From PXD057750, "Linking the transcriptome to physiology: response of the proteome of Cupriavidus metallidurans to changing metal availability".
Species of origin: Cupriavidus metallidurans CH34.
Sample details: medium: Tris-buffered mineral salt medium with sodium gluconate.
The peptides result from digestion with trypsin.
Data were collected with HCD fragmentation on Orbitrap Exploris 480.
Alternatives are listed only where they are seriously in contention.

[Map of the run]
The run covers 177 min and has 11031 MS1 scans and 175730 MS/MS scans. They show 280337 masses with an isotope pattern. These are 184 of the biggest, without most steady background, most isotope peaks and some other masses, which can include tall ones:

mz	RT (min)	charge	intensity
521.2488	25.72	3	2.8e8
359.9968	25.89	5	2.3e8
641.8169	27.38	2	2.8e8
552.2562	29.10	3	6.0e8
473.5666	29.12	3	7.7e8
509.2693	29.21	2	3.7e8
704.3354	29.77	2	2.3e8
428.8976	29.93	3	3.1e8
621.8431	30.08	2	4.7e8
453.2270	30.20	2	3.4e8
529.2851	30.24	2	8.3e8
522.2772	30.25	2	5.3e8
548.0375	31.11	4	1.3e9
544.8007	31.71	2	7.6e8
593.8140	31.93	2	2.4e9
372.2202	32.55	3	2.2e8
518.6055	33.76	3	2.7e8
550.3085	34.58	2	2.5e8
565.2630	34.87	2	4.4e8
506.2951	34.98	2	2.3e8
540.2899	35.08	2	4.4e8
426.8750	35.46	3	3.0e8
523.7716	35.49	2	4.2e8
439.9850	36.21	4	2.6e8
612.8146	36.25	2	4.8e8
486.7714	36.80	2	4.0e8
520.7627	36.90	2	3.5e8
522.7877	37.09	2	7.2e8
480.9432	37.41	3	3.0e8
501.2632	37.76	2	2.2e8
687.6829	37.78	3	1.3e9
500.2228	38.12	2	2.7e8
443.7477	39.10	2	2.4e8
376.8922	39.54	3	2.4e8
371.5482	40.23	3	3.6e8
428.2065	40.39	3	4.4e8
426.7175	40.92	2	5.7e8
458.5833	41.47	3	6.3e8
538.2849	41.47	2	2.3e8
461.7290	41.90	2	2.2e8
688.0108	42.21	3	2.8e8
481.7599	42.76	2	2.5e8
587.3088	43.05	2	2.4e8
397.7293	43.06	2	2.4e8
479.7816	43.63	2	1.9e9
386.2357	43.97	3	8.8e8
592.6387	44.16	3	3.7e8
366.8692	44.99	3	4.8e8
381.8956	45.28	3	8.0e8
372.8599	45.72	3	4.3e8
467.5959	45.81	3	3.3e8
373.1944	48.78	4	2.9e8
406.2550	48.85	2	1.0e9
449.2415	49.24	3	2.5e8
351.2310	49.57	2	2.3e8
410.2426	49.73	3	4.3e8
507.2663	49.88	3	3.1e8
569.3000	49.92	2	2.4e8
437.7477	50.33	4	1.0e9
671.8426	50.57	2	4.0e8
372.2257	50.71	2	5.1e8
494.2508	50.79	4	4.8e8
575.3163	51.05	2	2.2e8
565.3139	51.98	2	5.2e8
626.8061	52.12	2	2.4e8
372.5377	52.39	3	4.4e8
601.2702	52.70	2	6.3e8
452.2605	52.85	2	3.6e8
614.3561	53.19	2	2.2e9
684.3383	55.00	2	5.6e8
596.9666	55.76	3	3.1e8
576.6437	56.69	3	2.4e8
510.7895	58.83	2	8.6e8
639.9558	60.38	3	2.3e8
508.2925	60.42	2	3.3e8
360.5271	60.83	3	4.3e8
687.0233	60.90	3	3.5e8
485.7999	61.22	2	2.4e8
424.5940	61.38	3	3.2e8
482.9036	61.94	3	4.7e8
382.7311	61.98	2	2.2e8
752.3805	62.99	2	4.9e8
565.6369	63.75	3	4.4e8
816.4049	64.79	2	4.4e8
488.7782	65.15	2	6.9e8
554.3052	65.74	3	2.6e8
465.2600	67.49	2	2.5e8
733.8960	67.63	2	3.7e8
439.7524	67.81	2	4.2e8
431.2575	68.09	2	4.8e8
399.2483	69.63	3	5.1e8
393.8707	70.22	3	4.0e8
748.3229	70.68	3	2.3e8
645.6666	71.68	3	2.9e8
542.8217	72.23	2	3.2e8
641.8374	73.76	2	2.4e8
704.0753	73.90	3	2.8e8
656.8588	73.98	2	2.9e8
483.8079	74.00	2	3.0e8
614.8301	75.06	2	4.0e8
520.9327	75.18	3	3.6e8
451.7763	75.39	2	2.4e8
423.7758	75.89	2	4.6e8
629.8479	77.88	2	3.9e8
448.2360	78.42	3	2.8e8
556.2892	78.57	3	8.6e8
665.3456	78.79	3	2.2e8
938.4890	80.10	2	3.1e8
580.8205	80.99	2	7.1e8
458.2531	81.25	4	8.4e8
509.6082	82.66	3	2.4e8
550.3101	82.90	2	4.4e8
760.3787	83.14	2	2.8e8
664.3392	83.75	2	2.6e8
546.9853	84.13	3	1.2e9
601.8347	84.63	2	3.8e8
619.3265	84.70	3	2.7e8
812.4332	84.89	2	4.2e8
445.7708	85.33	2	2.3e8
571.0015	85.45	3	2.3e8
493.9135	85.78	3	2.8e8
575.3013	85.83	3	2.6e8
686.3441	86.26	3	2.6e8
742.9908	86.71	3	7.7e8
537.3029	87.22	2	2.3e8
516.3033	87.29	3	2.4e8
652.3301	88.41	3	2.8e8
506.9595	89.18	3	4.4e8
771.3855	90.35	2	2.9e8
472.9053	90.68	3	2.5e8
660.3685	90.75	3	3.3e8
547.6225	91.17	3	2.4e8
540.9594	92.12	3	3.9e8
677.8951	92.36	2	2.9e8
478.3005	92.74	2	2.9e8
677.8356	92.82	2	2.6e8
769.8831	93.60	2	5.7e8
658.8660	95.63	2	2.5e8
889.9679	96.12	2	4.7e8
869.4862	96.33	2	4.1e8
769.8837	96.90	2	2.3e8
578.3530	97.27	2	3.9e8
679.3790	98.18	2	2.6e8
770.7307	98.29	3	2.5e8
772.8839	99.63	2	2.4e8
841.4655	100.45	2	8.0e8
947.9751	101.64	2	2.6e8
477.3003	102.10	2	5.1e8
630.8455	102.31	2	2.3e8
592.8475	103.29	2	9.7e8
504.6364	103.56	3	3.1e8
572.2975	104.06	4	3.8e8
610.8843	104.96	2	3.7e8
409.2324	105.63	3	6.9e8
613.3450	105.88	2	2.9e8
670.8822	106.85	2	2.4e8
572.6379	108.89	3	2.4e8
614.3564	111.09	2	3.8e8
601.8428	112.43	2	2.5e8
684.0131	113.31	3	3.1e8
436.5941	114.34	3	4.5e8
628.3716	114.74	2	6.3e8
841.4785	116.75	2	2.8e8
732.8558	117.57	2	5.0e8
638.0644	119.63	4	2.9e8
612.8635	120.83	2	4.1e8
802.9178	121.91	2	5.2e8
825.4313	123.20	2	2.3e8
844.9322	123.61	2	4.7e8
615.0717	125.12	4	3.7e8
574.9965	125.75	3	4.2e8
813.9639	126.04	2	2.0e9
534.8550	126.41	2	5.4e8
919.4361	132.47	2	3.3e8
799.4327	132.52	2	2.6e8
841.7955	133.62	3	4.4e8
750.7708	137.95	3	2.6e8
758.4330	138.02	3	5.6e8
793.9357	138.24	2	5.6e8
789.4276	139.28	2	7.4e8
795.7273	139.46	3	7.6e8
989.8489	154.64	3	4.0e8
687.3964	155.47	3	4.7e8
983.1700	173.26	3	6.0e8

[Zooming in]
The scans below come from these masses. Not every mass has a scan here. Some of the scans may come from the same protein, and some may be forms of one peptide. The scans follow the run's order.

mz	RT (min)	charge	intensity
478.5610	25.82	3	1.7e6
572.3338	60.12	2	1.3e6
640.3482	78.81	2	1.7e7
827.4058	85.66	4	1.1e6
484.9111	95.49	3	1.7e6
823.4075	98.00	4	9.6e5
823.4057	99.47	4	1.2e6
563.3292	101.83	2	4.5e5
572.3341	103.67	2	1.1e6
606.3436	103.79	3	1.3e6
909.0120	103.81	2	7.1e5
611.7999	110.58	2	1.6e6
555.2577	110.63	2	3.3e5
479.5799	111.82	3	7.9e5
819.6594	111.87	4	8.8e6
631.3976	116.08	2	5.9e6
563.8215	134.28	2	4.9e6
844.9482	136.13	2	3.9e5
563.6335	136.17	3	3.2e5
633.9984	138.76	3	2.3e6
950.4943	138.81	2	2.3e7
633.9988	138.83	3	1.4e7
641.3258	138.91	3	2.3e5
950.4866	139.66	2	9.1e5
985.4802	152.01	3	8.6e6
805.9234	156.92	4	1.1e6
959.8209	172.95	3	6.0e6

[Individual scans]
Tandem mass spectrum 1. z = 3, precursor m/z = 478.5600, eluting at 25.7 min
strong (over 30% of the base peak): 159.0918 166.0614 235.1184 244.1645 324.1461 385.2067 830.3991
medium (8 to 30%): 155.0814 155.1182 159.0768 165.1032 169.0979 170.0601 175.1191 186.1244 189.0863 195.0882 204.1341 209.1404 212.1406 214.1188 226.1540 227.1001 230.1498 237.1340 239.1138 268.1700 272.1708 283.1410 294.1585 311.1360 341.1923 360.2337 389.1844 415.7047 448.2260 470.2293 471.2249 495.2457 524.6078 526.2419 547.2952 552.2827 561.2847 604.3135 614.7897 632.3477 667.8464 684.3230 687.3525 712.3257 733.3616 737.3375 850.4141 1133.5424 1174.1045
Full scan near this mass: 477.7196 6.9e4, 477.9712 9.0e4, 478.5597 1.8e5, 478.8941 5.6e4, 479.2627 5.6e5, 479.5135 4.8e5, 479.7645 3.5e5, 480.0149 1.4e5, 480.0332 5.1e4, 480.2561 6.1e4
Match: EGAAFQPEEDGKR, 80%
Protein: Aconitate hydratase B (acnB, Q1LCH1), if the peptide is right
Fragment annotation:
y7: 830.3991
y1: 175.1191
y7++: 415.7047
y5: 604.3135
y3: 360.2337
y8-NH3++: 471.2249
a2: 159.0768
y6: 733.3616
b4-H2O: 311.1360

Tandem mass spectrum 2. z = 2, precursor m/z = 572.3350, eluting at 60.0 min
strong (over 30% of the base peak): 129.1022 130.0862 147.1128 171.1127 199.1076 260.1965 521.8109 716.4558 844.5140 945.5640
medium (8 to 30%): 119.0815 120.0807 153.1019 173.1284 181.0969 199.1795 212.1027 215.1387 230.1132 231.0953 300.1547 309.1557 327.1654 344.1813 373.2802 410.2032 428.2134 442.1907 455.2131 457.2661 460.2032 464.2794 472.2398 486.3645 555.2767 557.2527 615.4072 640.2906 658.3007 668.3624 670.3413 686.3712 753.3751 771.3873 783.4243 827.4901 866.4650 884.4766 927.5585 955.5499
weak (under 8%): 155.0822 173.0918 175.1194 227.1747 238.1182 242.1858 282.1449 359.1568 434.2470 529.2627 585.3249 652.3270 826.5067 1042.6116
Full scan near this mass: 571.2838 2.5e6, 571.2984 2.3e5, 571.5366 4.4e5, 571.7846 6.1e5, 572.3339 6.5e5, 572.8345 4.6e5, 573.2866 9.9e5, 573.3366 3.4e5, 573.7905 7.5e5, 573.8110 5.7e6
Match: QTADLIELIK, 55% or QTADLEILIK, 40%
Two adjacent residues could be the other way round.
Protein: Aconitate hydratase B (acnB, Q1LCH1), if the peptide is right
Fragment annotation under the best match:
y1: 147.1128
y1-H2O: 129.1022
y2: 260.1965
y1-NH3: 130.0862
b7: 771.3873
y3: 373.2802
b2: 230.1132
b7-H2O: 753.3751
y5: 615.4072
b8: 884.4766
b8-H2O: 866.4650
int ADL: 300.1547
b2-H2O: 212.1027
b5: 529.2627
y2-H2O: 242.1858

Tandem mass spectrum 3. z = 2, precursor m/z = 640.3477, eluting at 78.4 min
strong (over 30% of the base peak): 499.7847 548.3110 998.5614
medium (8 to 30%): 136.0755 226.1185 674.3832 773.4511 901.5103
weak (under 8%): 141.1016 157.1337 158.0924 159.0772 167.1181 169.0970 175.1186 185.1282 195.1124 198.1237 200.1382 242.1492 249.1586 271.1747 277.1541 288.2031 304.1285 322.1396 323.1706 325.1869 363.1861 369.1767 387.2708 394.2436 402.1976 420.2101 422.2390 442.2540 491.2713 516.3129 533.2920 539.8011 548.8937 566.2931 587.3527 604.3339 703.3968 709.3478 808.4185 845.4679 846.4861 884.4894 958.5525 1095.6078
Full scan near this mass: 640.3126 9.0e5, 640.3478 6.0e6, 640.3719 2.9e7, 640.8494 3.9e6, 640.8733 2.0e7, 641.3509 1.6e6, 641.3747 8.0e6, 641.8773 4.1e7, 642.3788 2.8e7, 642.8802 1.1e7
Match: ASYLAAVALGSEK, 90%
Protein: Aconitate hydratase B (acnB, Q1LCH1)
Fragment annotation:
imm Y: 136.0755
y9: 845.4679
b3-H2O: 304.1285
y7: 703.3968
y4: 420.2101
y5: 533.2920
y6: 604.3339
y10: 958.5525
b3: 322.1396
b2: 159.0772
y3: 363.1861
y4-H2O: 402.1976
Another precursor seems to contribute: LAPPQVSAEVLR, 2+, precursor 640.37. Ions: y1 175.1186, b2 185.1282, y2 288.2031, y3 387.2708, y4 516.3129, y5 587.3527, y6 674.3832, y7 773.4511, y8 901.5103, y9 998.5614, y10 1095.6078

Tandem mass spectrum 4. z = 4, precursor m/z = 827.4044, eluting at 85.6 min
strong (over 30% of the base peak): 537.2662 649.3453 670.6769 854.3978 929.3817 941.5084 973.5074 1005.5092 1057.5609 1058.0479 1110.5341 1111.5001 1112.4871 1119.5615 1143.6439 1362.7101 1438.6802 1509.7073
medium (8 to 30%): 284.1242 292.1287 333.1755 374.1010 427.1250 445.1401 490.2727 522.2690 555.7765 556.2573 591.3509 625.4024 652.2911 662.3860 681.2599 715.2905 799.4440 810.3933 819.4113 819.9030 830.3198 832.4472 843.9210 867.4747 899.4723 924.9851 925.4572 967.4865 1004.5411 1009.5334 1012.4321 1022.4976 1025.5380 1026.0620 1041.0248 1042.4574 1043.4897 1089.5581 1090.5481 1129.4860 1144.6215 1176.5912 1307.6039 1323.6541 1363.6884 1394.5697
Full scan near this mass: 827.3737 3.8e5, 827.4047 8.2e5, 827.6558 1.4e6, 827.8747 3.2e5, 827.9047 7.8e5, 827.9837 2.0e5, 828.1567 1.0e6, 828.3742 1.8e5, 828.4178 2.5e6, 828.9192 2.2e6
Match: VPGETNTDDLSPAPDATTRPDIPM[Oxidation]HALAM[Oxidation]LK, 90%
Protein: Aconitate hydratase B (acnB, Q1LCH1)
Fragment annotation:
b9: 929.3817
y18-CH4SO++: 973.5074
b11-H2O: 1111.5001
y18+++: 670.6769
y18++: 1005.5092
b11-NH3: 1112.4871
y9++: 522.2690
b10: 1042.4574
y20++: 1089.5581
b11: 1129.4860
y9-CH4SO++: 490.2727
int PGE: 284.1242
y16++: 899.4723
y5: 591.3509
y7: 799.4440
y6: 662.3860
y19++: 1041.0248

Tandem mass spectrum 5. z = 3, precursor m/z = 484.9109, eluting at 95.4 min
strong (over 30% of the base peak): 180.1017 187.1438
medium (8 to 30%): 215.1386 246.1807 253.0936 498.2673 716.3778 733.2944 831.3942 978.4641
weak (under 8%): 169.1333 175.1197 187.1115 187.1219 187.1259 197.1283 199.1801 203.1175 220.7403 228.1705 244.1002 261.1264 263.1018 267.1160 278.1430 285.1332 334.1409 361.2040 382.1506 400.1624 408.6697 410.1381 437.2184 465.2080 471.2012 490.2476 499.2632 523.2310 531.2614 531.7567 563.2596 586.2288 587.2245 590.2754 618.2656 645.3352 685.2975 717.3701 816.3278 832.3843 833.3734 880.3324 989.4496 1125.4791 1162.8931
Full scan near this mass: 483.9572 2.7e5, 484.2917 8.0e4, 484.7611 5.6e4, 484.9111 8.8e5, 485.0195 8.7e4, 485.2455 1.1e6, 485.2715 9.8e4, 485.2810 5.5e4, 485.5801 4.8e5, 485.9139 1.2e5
Match: TLLM[Oxidation]FDAFHDVK, 99%
Protein: Aconitate hydratase B (acnB, Q1LCH1)
Fragment annotation:
a2: 187.1438
y2: 246.1807
b2: 215.1386
y7: 831.3942
int HD: 253.0936
y4: 498.2673
y8: 978.4641
y6: 716.3778
b2-H2O: 197.1283
int LM[Oxidation]: 261.1264
y5: 645.3352
int DAFH: 471.2012
int FHD: 400.1624
y9++: 563.2596
y3: 361.2040
int FD: 263.1018
int FDA: 334.1409
int FH: 285.1332
int M[Oxidation]FD: 410.1381
y2-H2O: 228.1705

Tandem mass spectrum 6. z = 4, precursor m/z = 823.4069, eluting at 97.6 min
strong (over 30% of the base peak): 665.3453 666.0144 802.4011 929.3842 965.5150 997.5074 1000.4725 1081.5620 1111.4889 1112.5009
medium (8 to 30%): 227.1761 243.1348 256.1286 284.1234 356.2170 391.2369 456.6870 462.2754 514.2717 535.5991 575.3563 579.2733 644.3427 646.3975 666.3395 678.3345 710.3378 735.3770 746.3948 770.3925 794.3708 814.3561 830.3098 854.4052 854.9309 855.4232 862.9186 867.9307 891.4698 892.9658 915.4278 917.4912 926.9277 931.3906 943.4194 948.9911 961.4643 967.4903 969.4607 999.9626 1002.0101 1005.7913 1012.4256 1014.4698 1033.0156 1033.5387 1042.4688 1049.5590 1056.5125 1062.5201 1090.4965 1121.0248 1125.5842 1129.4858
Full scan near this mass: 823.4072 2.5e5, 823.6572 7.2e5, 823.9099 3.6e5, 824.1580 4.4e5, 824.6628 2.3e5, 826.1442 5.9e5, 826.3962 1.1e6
Against scan 4, this peptide measures about 15.99 Da lighter. The peaks in common include that scan's b9, b10 and b11. Shifted by that mass, divided by the ion's charge: that scan's y5 to 575.3563, y6 to 646.3975, y9++ to 514.2717, y16++ to 891.4698, y18++ to 997.5074.
Match: VPGETNTDDLSPAPDATTRPDIPM[Oxidation]HALAMLK, 90%
Protein: Aconitate hydratase B (acnB, Q1LCH1)
Fragment annotation:
b9: 929.3842
y18++: 997.5074
b11-H2O isotope: 1112.5009
y18+++: 665.3453
y18-CH4SO++: 965.5150
y20++: 1081.5620
b11-H2O: 1111.4889
y20-CH4SO++: 1049.5590
b10: 1042.4688
y17++: 948.9911
b11: 1129.4858
y16++: 891.4698
b8: 814.3561
y9++: 514.2717
int SPA: 256.1286
y19++: 1033.0156
y6: 646.3975
a10: 1014.4698
y4: 462.2754
int PGE: 284.1234
y13-NH3++: 746.3948
y5: 575.3563
y3: 391.2369

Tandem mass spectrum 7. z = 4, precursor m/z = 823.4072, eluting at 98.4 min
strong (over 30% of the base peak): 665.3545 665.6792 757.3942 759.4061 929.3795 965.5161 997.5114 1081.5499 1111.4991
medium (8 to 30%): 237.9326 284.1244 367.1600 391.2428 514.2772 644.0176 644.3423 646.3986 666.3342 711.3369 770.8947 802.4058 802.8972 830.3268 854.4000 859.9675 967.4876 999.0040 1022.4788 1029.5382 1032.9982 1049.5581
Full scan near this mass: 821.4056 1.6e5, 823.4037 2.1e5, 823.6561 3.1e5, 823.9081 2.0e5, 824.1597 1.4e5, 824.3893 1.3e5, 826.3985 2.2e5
The same precursor as scan 6. Shared peaks include scan 6's b9, y3, y6, y9++, y18++, y18+++ and y20++.
Match: VPGETNTDDLSPAPDATTRPDIPM[Oxidation]HALAMLK, 60%
Protein: Aconitate hydratase B (acnB, Q1LCH1), if the peptide is right
Fragment annotation:
b9: 929.3795
b11-H2O: 1111.4991
y18-CH4SO++: 965.5161
y18++: 997.5114
y20++: 1081.5499
y18+++: 665.3545
y20-CH4SO++: 1049.5581
int PGE: 284.1244
y6: 646.3986
y9++: 514.2772
y3: 391.2428

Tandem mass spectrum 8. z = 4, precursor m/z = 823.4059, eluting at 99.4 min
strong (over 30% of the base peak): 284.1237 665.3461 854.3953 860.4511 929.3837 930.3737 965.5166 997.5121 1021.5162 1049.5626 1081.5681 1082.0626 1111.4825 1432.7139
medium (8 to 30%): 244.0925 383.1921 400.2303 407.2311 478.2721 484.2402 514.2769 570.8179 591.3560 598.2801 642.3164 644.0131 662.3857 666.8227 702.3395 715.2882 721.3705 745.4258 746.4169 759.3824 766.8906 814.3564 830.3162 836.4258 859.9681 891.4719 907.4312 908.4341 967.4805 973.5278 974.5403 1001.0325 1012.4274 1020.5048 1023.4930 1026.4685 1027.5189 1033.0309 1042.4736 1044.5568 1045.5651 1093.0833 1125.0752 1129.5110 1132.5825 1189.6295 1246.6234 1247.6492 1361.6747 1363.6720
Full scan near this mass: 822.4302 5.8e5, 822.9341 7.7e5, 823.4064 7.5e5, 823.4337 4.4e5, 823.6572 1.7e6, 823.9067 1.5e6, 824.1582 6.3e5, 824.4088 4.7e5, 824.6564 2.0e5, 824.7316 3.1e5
The same precursor as scan 6, but 2 min later. A modification may sit on another residue here, which would move the fragments between the two sites. Recurring here: scan 6's b10, b11, y9++, y16++, y18++, y18+++, y19++ and y20++.
Match: VPGETNTDDLSPAPDATTRPDIPMHALAM[Oxidation]LK, 98%
Protein: Aconitate hydratase B (acnB, Q1LCH1)
Fragment annotation:
b9: 929.3837
y18++: 997.5121
y18-CH4SO++: 965.5166
y20++ isotope: 1082.0626
b11-H2O: 1111.4825
y18+++: 665.3461
y20-CH4SO++: 1049.5626
y20++: 1081.5681
int PGE: 284.1237
y7++: 400.2303
y6: 662.3857
y9++: 514.2769
y16++: 891.4719
b11: 1129.5110
b10: 1042.4736
b8: 814.3564
b5: 484.2402
y19++: 1033.0309
y21++: 1125.0752
y20+++: 721.3705
y3: 407.2311
y5: 591.3560
y4: 478.2721
int PDATTR: 642.3164
y19-CH4SO++: 1001.0325
b4: 383.1921
b6: 598.2801
y10++: 570.8179

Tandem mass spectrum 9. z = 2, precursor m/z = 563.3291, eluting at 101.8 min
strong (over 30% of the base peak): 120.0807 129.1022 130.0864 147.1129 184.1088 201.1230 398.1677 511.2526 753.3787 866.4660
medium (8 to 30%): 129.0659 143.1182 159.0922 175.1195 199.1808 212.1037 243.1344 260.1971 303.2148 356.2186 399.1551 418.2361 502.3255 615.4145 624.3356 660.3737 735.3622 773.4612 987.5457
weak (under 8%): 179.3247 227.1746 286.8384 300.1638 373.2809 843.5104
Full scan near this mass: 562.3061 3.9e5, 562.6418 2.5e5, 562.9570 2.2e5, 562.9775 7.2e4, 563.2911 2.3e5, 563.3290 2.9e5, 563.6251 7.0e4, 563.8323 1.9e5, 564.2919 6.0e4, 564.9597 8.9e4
Match: QT[Dehydrated]ADLIELIK, 75% or QTAD[Dehydrated]LIELIK, 10%
The fragments leave the site open.
Protein: Aconitate hydratase B (acnB, Q1LCH1)
Fragment annotation under the best match:
b7: 753.3787
y1: 147.1129
y1-H2O: 129.1022
b5: 511.2526
b8: 866.4660
y1-NH3: 130.0864
b4: 398.1677
a2: 184.1088
y2: 260.1971
b6: 624.3356
int LI-CO: 199.1808
b2: 212.1037
int LIE: 356.2186
y4: 502.3255
b7-H2O: 735.3622
y5: 615.4145
int IE: 243.1344
int LI: 227.1746
y3: 373.2809

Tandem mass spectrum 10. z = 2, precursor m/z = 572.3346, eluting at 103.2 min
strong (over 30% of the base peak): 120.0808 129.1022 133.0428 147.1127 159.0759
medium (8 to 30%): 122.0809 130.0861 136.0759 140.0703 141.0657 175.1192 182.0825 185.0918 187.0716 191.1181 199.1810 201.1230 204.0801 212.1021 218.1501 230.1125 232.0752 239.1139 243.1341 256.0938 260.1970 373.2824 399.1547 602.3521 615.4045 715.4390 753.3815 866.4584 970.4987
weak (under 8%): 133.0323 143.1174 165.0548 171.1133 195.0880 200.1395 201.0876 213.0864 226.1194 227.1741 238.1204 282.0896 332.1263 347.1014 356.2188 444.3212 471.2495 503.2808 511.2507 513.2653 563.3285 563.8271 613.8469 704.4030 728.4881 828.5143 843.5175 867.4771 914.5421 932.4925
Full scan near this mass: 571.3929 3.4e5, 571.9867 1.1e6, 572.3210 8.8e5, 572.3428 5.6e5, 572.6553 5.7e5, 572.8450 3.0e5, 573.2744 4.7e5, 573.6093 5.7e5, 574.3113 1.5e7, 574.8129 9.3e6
Match: QTADLIELIK, 99%
Protein: Aconitate hydratase B (acnB, Q1LCH1)
Fragment annotation:
y1: 147.1127
y1-H2O: 129.1022
y1-NH3: 130.0861
y2: 260.1970
b4-NH3: 399.1547
y5: 615.4045
b7-H2O: 753.3815
y3: 373.2824
b8-H2O: 866.4584
b2-H2O: 212.1021
b2: 230.1125
parent-NH3++: 563.8271
parent-H2O++: 563.3285
b5-H2O: 511.2507
y6: 728.4881
y7: 843.5175
y8: 914.5421
int LIE: 356.2188
b2-NH3: 213.0864
Another precursor seems to contribute: DAC[Carbamidomethyl]AAFGGHIIVGLDAK, 3+, precursor 572.29. Ions: b2 187.0716, y2 218.1501, b3 347.1014, y5 503.2808, y6 602.3521, y8 828.5143

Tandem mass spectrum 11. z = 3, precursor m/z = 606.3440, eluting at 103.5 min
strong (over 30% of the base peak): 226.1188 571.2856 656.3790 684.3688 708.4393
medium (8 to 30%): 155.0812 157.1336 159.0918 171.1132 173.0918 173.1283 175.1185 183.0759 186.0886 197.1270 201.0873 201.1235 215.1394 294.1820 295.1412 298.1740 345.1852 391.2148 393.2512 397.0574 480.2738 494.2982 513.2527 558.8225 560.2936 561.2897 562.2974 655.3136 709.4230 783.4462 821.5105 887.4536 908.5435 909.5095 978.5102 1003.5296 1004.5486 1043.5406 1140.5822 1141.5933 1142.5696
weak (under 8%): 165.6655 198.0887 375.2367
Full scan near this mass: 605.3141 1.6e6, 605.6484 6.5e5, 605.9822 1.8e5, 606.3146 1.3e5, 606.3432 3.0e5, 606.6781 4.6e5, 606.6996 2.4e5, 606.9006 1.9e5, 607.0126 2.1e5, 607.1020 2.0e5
Match: TSRPELPQSLTITVFK, 99%
Protein: Aconitate hydratase B (acnB, Q1LCH1)
Fragment annotation:
b6: 684.3688
b5: 571.2856
y6: 708.4393
int PQ: 226.1188
y8: 908.5435
y2: 294.1820
y4: 494.2982
y3: 393.2512
int SL: 201.1235
b9-H2O: 978.5102
int SL-CO: 173.1283
int LT: 215.1394
b7++: 391.2148
b3: 345.1852
y7: 821.5105
y3++: 197.1270
y10-NH3++: 558.8225
y3-H2O: 375.2367

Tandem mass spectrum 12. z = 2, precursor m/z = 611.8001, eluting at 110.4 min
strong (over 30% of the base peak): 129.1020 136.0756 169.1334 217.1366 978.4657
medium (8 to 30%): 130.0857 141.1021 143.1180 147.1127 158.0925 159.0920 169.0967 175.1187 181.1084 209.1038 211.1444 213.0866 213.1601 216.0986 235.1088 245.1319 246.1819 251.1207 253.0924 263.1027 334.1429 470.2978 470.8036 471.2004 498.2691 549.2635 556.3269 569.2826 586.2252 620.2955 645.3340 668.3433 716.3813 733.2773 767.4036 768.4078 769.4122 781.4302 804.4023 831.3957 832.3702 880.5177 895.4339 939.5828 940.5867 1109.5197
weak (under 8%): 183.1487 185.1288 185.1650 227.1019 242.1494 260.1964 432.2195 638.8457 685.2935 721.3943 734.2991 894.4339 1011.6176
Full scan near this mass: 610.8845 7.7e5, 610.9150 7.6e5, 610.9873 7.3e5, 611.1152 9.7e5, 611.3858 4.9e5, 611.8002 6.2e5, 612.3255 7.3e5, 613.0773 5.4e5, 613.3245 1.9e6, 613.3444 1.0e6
Against scan 5, this peptide measures about 230.13 Da lighter. The peaks in common include that scan's y2, y4, y5, y6, y7 and y8.
Match: LMFDAFHDVK, 99%
Protein: Aconitate hydratase B (acnB, Q1LCH1)
Fragment annotation:
a2: 217.1366
y1-H2O: 129.1020
y8: 978.4657
y1: 147.1127
y7: 831.3957
y4: 498.2691
y6: 716.3813
y2: 246.1819
y1-NH3: 130.0857
b2: 245.1319
y9: 1109.5197
int DAFH: 471.2004
y5: 645.3340

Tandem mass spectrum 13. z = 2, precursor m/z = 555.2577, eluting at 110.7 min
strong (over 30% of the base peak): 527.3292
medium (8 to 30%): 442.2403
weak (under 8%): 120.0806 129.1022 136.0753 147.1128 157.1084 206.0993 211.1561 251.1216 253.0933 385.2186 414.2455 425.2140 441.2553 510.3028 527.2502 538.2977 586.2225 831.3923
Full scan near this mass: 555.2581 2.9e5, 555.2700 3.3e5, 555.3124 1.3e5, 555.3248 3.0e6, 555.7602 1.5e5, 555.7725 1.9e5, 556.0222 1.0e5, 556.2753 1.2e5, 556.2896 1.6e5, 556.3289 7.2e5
Match: MFDAFHDVK, 60%
Protein: Aconitate hydratase B (acnB, Q1LCH1), if the peptide is right
Fragment annotation:
a2: 251.1216
imm F: 120.0806
y1-H2O: 129.1022
y1: 147.1128
y7: 831.3923

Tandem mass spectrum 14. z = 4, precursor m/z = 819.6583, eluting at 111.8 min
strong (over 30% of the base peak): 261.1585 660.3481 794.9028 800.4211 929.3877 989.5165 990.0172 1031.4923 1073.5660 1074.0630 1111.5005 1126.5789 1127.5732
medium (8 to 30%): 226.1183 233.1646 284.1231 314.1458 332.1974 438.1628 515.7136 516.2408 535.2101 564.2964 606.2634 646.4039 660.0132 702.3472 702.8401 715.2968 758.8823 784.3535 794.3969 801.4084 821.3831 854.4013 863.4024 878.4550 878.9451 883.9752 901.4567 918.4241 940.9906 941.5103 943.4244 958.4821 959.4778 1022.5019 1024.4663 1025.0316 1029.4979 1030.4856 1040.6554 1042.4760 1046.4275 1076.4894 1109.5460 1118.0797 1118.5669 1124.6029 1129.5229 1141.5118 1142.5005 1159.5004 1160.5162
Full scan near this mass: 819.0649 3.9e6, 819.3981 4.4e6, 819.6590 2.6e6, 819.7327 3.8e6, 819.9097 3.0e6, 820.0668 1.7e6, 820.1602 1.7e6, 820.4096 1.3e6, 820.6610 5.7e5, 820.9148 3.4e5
Match: VPGETNTDDLSPAPDATTRPDIPMHALAMLK at M+1, 60%
Protein: Aconitate hydratase B (acnB, Q1LCH1), if the peptide is right
Fragment annotation:
y18++ isotope: 990.0172
b9: 929.3877
y20++ isotope: 1074.0630
y18++: 989.5165
y20++: 1073.5660
y12-NH3++: 660.3481
b11-H2O: 1111.5005
b10: 1042.4760
b11: 1129.5229
y18+++: 660.0132
y17++: 940.9906
y6: 646.4039
y19++: 1025.0316
b10-H2O: 1024.4663
int PGE: 284.1231

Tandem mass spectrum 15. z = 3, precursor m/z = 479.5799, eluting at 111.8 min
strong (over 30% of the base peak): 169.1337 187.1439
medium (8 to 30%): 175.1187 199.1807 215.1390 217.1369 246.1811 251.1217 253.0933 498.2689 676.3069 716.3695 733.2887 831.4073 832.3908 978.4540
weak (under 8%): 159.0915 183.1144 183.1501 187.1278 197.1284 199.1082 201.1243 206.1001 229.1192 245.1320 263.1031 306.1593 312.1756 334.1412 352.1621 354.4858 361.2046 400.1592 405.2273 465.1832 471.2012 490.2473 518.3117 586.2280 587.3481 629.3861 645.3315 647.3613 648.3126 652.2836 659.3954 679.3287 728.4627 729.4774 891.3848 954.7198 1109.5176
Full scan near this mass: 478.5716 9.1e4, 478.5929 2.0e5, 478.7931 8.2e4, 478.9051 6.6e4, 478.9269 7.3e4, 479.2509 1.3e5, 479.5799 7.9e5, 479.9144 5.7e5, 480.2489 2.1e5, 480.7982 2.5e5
Compared with scan 5, this peptide measures about 15.99 Da lighter. Shared peaks include scan 5's b2, y2, y3, y4, y5, y6, y7 and y8.
Match: TLLMFDAFHDVK, 99%
Protein: Aconitate hydratase B (acnB, Q1LCH1)
Fragment annotation:
a2: 187.1439
int LM-CO: 217.1369
b2: 215.1390
y8: 978.4540
y7: 831.4073
int HD: 253.0933
y2: 246.1811
y6: 716.3695
y4: 498.2689
int LM: 245.1320
b2-H2O: 197.1284
int FHD: 400.1592
y3: 361.2046
y9: 1109.5176
int FDA: 334.1412
int FD: 263.1031
int DAFH: 471.2012
int MFDA: 465.1832
int HDV: 352.1621
y5: 645.3315

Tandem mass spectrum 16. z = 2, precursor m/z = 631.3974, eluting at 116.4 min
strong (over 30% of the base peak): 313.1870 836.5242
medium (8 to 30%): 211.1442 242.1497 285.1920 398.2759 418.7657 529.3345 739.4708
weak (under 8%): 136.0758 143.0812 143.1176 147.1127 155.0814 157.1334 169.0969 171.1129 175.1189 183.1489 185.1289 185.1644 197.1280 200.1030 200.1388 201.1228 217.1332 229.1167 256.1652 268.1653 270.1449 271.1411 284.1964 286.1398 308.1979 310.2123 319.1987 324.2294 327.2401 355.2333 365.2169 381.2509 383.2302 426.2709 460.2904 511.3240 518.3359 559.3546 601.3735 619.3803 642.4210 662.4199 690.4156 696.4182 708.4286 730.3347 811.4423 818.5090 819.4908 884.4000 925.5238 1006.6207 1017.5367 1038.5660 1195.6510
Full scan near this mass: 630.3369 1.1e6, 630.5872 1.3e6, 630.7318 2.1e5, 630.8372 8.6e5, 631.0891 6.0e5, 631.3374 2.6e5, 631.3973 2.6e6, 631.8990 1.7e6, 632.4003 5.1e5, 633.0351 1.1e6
Match: AALGIPPLPLTAK, 99%
Protein: Aconitate hydratase B (acnB, Q1LCH1)
Fragment annotation:
y8: 836.5242
b4: 313.1870
y5: 529.3345
int IP: 211.1442
int ALG: 242.1497
a5: 398.2759
y8++: 418.7657
y7: 739.4708
a4: 285.1920
y2-NH3: 201.1228
b3: 256.1652
int LG: 171.1129
int IP-CO: 183.1489
int GIP: 268.1653
int IPP: 308.1979
b2: 143.0812
int ALGI: 355.2333
y8-H2O: 818.5090
int LPL: 324.2294
int LG-CO: 143.1176
int PPLPLT: 619.3803
y1: 147.1127
int LGIP: 381.2509
int PPLPL: 518.3359
int AL: 185.1289
y3: 319.1987
y6: 642.4210
y10: 1006.6207
b5: 426.2709
y8-NH3: 819.4908
y2-H2O: 200.1388
int PLTA: 383.2302
int GIPP: 365.2169
int AL-CO: 157.1334
y5-H2O: 511.3240
int LGI: 284.1964

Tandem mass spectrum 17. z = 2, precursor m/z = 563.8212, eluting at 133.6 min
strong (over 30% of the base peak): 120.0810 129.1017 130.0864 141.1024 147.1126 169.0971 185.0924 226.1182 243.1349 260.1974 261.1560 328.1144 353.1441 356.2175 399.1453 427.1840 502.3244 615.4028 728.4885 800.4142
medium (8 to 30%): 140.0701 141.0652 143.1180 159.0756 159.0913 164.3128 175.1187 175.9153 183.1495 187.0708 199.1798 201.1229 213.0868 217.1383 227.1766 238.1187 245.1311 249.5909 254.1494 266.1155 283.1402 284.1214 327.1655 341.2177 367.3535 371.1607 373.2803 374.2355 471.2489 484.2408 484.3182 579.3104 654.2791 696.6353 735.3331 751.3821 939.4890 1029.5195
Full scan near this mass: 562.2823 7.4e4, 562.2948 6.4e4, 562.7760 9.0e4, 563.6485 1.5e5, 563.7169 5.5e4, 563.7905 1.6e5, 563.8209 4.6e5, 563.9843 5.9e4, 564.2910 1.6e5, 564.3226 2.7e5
Against scan 10, this peptide measures about 17.03 Da lighter. Shared peaks include that scan's y1, y2, y3, y5 and y6. Shifted by that mass: that scan's b2 to 213.0868.
Match: [Gln->pyro-Glu]-QTADLIELIK, 99%
Protein: Aconitate hydratase B (acnB, Q1LCH1)
Fragment annotation:
y1: 147.1126
b4: 399.1453
y1-H2O: 129.1017
y5: 615.4028
y2: 260.1974
y1-NH3: 130.0864
y4: 502.3244
int LIE: 356.2175
a2: 185.0924
y6: 728.4885
b2: 213.0868
b3-H2O: 266.1155
y3: 373.2803
y4-H2O: 484.3182
b3: 284.1214

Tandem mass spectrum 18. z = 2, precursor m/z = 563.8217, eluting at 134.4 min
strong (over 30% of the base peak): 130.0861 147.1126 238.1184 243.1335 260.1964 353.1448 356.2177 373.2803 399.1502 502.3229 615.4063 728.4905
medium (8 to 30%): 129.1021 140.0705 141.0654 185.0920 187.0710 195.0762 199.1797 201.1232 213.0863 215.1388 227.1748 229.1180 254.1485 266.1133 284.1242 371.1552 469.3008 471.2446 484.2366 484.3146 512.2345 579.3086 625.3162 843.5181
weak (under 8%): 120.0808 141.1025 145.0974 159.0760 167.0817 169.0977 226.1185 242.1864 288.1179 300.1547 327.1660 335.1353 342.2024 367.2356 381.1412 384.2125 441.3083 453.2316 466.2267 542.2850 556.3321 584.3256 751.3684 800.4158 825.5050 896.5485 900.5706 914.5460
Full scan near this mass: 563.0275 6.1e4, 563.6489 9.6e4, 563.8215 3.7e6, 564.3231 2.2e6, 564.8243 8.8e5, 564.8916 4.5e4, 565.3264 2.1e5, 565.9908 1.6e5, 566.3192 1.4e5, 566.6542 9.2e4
Same precursor as scan 17. Shared peaks include scan 17's b3, b4, y1, y2, y3, y4, y5 and y6.
Match: [Gln->pyro-Glu]-QTADLIELIK, 99%
Protein: Aconitate hydratase B (acnB, Q1LCH1)
Fragment annotation:
b4: 399.1502
y1: 147.1126
y5: 615.4063
y4: 502.3229
int LIE: 356.2177
int IE: 243.1335
y2: 260.1964
y1-NH3: 130.0861
y6: 728.4905
y3: 373.2803
y7: 843.5181
y1-H2O: 129.1021
b5: 512.2345
int AD: 187.0710
b3-H2O: 266.1133
b3: 284.1242
y4-H2O: 484.3146
int LI-CO: 199.1797
a2: 185.0920
int LIEL: 469.3008
int DLIE: 471.2446
a4: 371.1552
int DL-CO: 201.1232
b2: 213.0863
a5: 484.2366
int LI: 227.1748
b6: 625.3162
int IE-CO: 215.1388
b2-H2O: 195.0762
int DL: 229.1180
int AD-CO: 159.0760
y8: 914.5460
int DLI: 342.2024
y2-H2O: 242.1864
int ADL: 300.1547
y8-H2O: 896.5485
y7-H2O: 825.5050
b4-H2O: 381.1412
int TAD: 288.1179

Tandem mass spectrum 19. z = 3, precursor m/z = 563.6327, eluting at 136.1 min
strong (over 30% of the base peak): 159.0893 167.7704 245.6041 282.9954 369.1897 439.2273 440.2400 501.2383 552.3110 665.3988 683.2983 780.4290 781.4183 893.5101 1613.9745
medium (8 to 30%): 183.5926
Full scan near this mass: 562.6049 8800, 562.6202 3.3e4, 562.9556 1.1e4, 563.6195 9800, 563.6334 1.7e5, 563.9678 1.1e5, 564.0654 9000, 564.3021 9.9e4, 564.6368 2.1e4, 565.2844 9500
Match: PAGEEQALLDLITYR, 90%
Protein: Aconitate hydratase B (acnB, Q1LCH1)
Fragment annotation:
y6: 780.4290
y7: 893.5101
b7: 683.2983
y4: 552.3110
y5: 665.3988
y3: 439.2273

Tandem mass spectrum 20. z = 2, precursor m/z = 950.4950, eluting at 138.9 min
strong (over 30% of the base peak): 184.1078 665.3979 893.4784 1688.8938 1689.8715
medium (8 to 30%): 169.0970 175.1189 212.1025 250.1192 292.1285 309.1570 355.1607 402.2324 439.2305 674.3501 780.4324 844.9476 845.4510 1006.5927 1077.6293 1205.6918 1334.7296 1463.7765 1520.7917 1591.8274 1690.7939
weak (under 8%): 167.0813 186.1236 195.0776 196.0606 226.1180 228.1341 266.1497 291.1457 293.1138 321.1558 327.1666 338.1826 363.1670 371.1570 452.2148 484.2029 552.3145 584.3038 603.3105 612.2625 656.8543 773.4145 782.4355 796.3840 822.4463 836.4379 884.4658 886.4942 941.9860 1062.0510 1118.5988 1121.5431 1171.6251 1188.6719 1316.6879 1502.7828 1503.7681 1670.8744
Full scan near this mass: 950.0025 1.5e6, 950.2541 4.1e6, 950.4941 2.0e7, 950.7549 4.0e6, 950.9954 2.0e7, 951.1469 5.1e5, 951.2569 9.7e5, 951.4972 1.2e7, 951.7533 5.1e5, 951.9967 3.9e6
Relative to scan 19, the neutral mass is about 211.10 Da heavier. The peaks in common include that scan's y3, y4, y5 and y6.
Match: NPPAGEEQALLDLITYR, 99%
Protein: Aconitate hydratase B (acnB, Q1LCH1)
Fragment annotation:
y16++: 893.4784
y15: 1688.8938
y5: 665.3979
a2: 184.1078
y9: 1077.6293
y13: 1520.7917
y8: 1006.5927
y11: 1334.7296
y14: 1591.8274
y10: 1205.6918
y6: 780.4324
y3: 439.2305
y15++ isotope: 845.4510
b2: 212.1025
y1: 175.1189
int PA: 169.0970
y15++: 844.9476
int PAGE: 355.1607
b3-NH3: 292.1285
b3: 309.1570
y12: 1463.7765
b3-H2O: 291.1457
y4: 552.3145
y2-NH3: 321.1558
int PPAGE: 452.2148
y13-NH3: 1503.7681
y13-H2O: 1502.7828
y16-H2O++: 884.4658
y10-NH3: 1188.6719
int PPA: 266.1497
y2: 338.1826
int PAG: 226.1180
y15-H2O: 1670.8744
int PAGEE: 484.2029
b2-NH3: 195.0776
int PAGEEQ: 612.2625
b4-NH3: 363.1670
parent-NH3++: 941.9860
y15-NH3++: 836.4379

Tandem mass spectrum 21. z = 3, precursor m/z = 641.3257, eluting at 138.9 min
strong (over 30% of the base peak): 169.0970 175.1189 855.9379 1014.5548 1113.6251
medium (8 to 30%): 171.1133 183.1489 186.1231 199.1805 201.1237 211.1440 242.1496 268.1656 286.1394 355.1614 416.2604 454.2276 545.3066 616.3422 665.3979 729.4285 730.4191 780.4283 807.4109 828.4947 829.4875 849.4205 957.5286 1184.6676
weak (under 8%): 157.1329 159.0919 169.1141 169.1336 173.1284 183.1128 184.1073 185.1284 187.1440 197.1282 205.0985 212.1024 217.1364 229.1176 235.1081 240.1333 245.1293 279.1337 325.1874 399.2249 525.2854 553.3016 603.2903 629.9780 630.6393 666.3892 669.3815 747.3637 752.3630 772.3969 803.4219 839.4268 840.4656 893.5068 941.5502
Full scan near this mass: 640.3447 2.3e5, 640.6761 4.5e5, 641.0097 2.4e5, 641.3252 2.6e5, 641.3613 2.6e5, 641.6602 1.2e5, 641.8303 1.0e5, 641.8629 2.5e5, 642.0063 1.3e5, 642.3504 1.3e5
Match: NPPAGEEQALLDLITYR and a sodium ion in place of a proton (+21.982 Da), position not fixed by the fragments, 40%
Protein: Aconitate hydratase B (acnB, Q1LCH1), if the peptide is right
Fragment annotation:
y15++: 855.9379
y1: 175.1189
y14++: 807.4109
y5: 665.3979
y6: 780.4283
a2: 184.1073
b2: 212.1024
y7: 893.5068

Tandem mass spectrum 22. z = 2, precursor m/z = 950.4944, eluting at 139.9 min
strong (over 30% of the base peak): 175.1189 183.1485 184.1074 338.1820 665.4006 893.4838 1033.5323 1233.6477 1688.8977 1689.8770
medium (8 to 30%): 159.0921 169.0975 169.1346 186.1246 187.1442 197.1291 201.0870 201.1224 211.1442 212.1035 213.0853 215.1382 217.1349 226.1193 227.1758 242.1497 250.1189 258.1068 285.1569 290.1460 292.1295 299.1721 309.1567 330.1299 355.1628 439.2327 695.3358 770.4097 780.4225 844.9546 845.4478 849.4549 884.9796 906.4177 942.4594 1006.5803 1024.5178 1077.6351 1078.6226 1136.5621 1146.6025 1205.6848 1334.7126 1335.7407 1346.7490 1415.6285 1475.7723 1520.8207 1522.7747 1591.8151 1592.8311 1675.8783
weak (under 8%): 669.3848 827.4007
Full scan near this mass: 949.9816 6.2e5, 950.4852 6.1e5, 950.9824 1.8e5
Same precursor as scan 20. Shared peaks include scan 20's y9, y10, y11, y13, y14, y15, y15++ and y16++.
Match: NPPAGEEQALLDLITYR, 99%
Protein: Aconitate hydratase B (acnB, Q1LCH1)
Fragment annotation:
y16++: 893.4838
y15: 1688.8977
y1: 175.1189
y2: 338.1820
y5: 665.4006
a2: 184.1074
y9: 1077.6351
y13: 1520.8207
y11: 1334.7126
y8: 1006.5803
y14 isotope: 1592.8311
y6: 780.4225
b2: 212.1035
int PA: 169.0975
y10: 1205.6848
y3: 439.2327
y14: 1591.8151
b3: 309.1567
int LL: 227.1758
b3-NH3: 292.1295
int PAGE: 355.1628
int IT: 215.1382
int PAG: 226.1193
int IT-H2O: 197.1291
y15++: 844.9546
int IT-CO: 187.1442
int EQ: 258.1068

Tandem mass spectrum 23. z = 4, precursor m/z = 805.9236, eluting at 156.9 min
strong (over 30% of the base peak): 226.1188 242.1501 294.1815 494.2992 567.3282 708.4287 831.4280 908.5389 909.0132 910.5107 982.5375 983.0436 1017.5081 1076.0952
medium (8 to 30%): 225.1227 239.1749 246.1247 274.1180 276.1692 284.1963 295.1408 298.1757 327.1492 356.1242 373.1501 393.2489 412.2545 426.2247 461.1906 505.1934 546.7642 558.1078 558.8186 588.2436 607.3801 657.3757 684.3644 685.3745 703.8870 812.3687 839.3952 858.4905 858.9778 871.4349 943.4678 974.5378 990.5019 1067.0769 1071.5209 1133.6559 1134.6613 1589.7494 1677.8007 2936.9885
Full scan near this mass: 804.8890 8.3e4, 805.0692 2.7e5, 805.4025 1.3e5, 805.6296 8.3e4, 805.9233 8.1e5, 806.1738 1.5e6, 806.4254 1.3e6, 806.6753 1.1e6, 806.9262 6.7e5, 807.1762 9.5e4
Against scan 11, the neutral mass is about 1403.66 Da heavier. Shared peaks include scan 11's y2, y3, y4, y6 and y8.
Match: AVLQSWADAEWFTSRPELPQSLTITVFK, 99%
Protein: Aconitate hydratase B (acnB, Q1LCH1)
Fragment annotation:
y16++: 909.0132
y17++ isotope: 983.0436
y2: 294.1815
y6: 708.4287
y8: 908.5389
y4: 494.2992
int LQ: 242.1501
y17++: 982.5375
int PQ: 226.1188
y10++: 567.3282
y26+++: 1017.5081
y15++: 858.4905
b8: 871.4349
y18-NH3++: 1067.0769
int SW: 274.1180
b3: 284.1963
y5: 607.3801
y10 isotope: 1134.6613
y2-H2O: 276.1692
b10: 1071.5209
y3: 393.2489
b6: 685.3745
b4: 412.2545
y10: 1133.6559
a6: 657.3757
int SW-CO: 246.1247
int WAD: 373.1501
y10-NH3++: 558.8186

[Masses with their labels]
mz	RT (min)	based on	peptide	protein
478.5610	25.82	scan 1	EGAAFQPEEDGKR (uncertain)	acnB, if the peptide is right
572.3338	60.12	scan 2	QTADLIELIK (uncertain)	acnB, if the peptide is right
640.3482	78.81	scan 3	ASYLAAVALGSEK	acnB
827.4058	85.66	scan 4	VPGETNTDDLSPAPDATTRPDIPM[Oxidation]HALAM[Oxidation]LK	acnB
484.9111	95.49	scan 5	TLLM[Oxidation]FDAFHDVK	acnB
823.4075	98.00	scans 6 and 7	VPGETNTDDLSPAPDATTRPDIPM[Oxidation]HALAMLK	acnB
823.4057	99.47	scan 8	VPGETNTDDLSPAPDATTRPDIPMHALAM[Oxidation]LK	acnB
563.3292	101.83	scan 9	QT[Dehydrated]ADLIELIK (site uncertain)	acnB
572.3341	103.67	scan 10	QTADLIELIK	acnB
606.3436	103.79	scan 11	TSRPELPQSLTITVFK	acnB
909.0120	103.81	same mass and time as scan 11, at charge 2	TSRPELPQSLTITVFK	acnB
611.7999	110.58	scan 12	LMFDAFHDVK	acnB
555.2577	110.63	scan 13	MFDAFHDVK (uncertain)	acnB, if the peptide is right
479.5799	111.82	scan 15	TLLMFDAFHDVK	acnB
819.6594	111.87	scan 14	VPGETNTDDLSPAPDATTRPDIPMHALAMLK at M+1 (uncertain)	acnB, if the peptide is right
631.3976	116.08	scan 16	AALGIPPLPLTAK	acnB
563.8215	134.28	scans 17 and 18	[Gln->pyro-Glu]-QTADLIELIK	acnB
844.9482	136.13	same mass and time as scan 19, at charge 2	PAGEEQALLDLITYR	acnB
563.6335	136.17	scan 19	PAGEEQALLDLITYR	acnB
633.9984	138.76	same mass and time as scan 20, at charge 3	NPPAGEEQALLDLITYR	acnB
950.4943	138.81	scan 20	NPPAGEEQALLDLITYR	acnB
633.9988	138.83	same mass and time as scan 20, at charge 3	NPPAGEEQALLDLITYR	acnB
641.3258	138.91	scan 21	NPPAGEEQALLDLITYR, carrying a sodium ion in place of a proton (+21.982 Da) at an undetermined site (only a guess)	acnB, if the peptide is right
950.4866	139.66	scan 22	NPPAGEEQALLDLITYR	acnB
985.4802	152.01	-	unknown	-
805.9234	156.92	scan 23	AVLQSWADAEWFTSRPELPQSLTITVFK	acnB
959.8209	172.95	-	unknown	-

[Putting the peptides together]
- Scans 3, 4, 5, 6, 8, 9, 10, 11, 12, 15, 16, 17, 18, 19, 20, 22 and 23: 10 peptides of Aconitate hydratase B (acnB, Q1LCH1). These scans cover residues 13-52, 65-77, 122-133 and 145-203 of its 863 residues. Scans 1, 2, 7, 13, 14 and 21 may belong here too.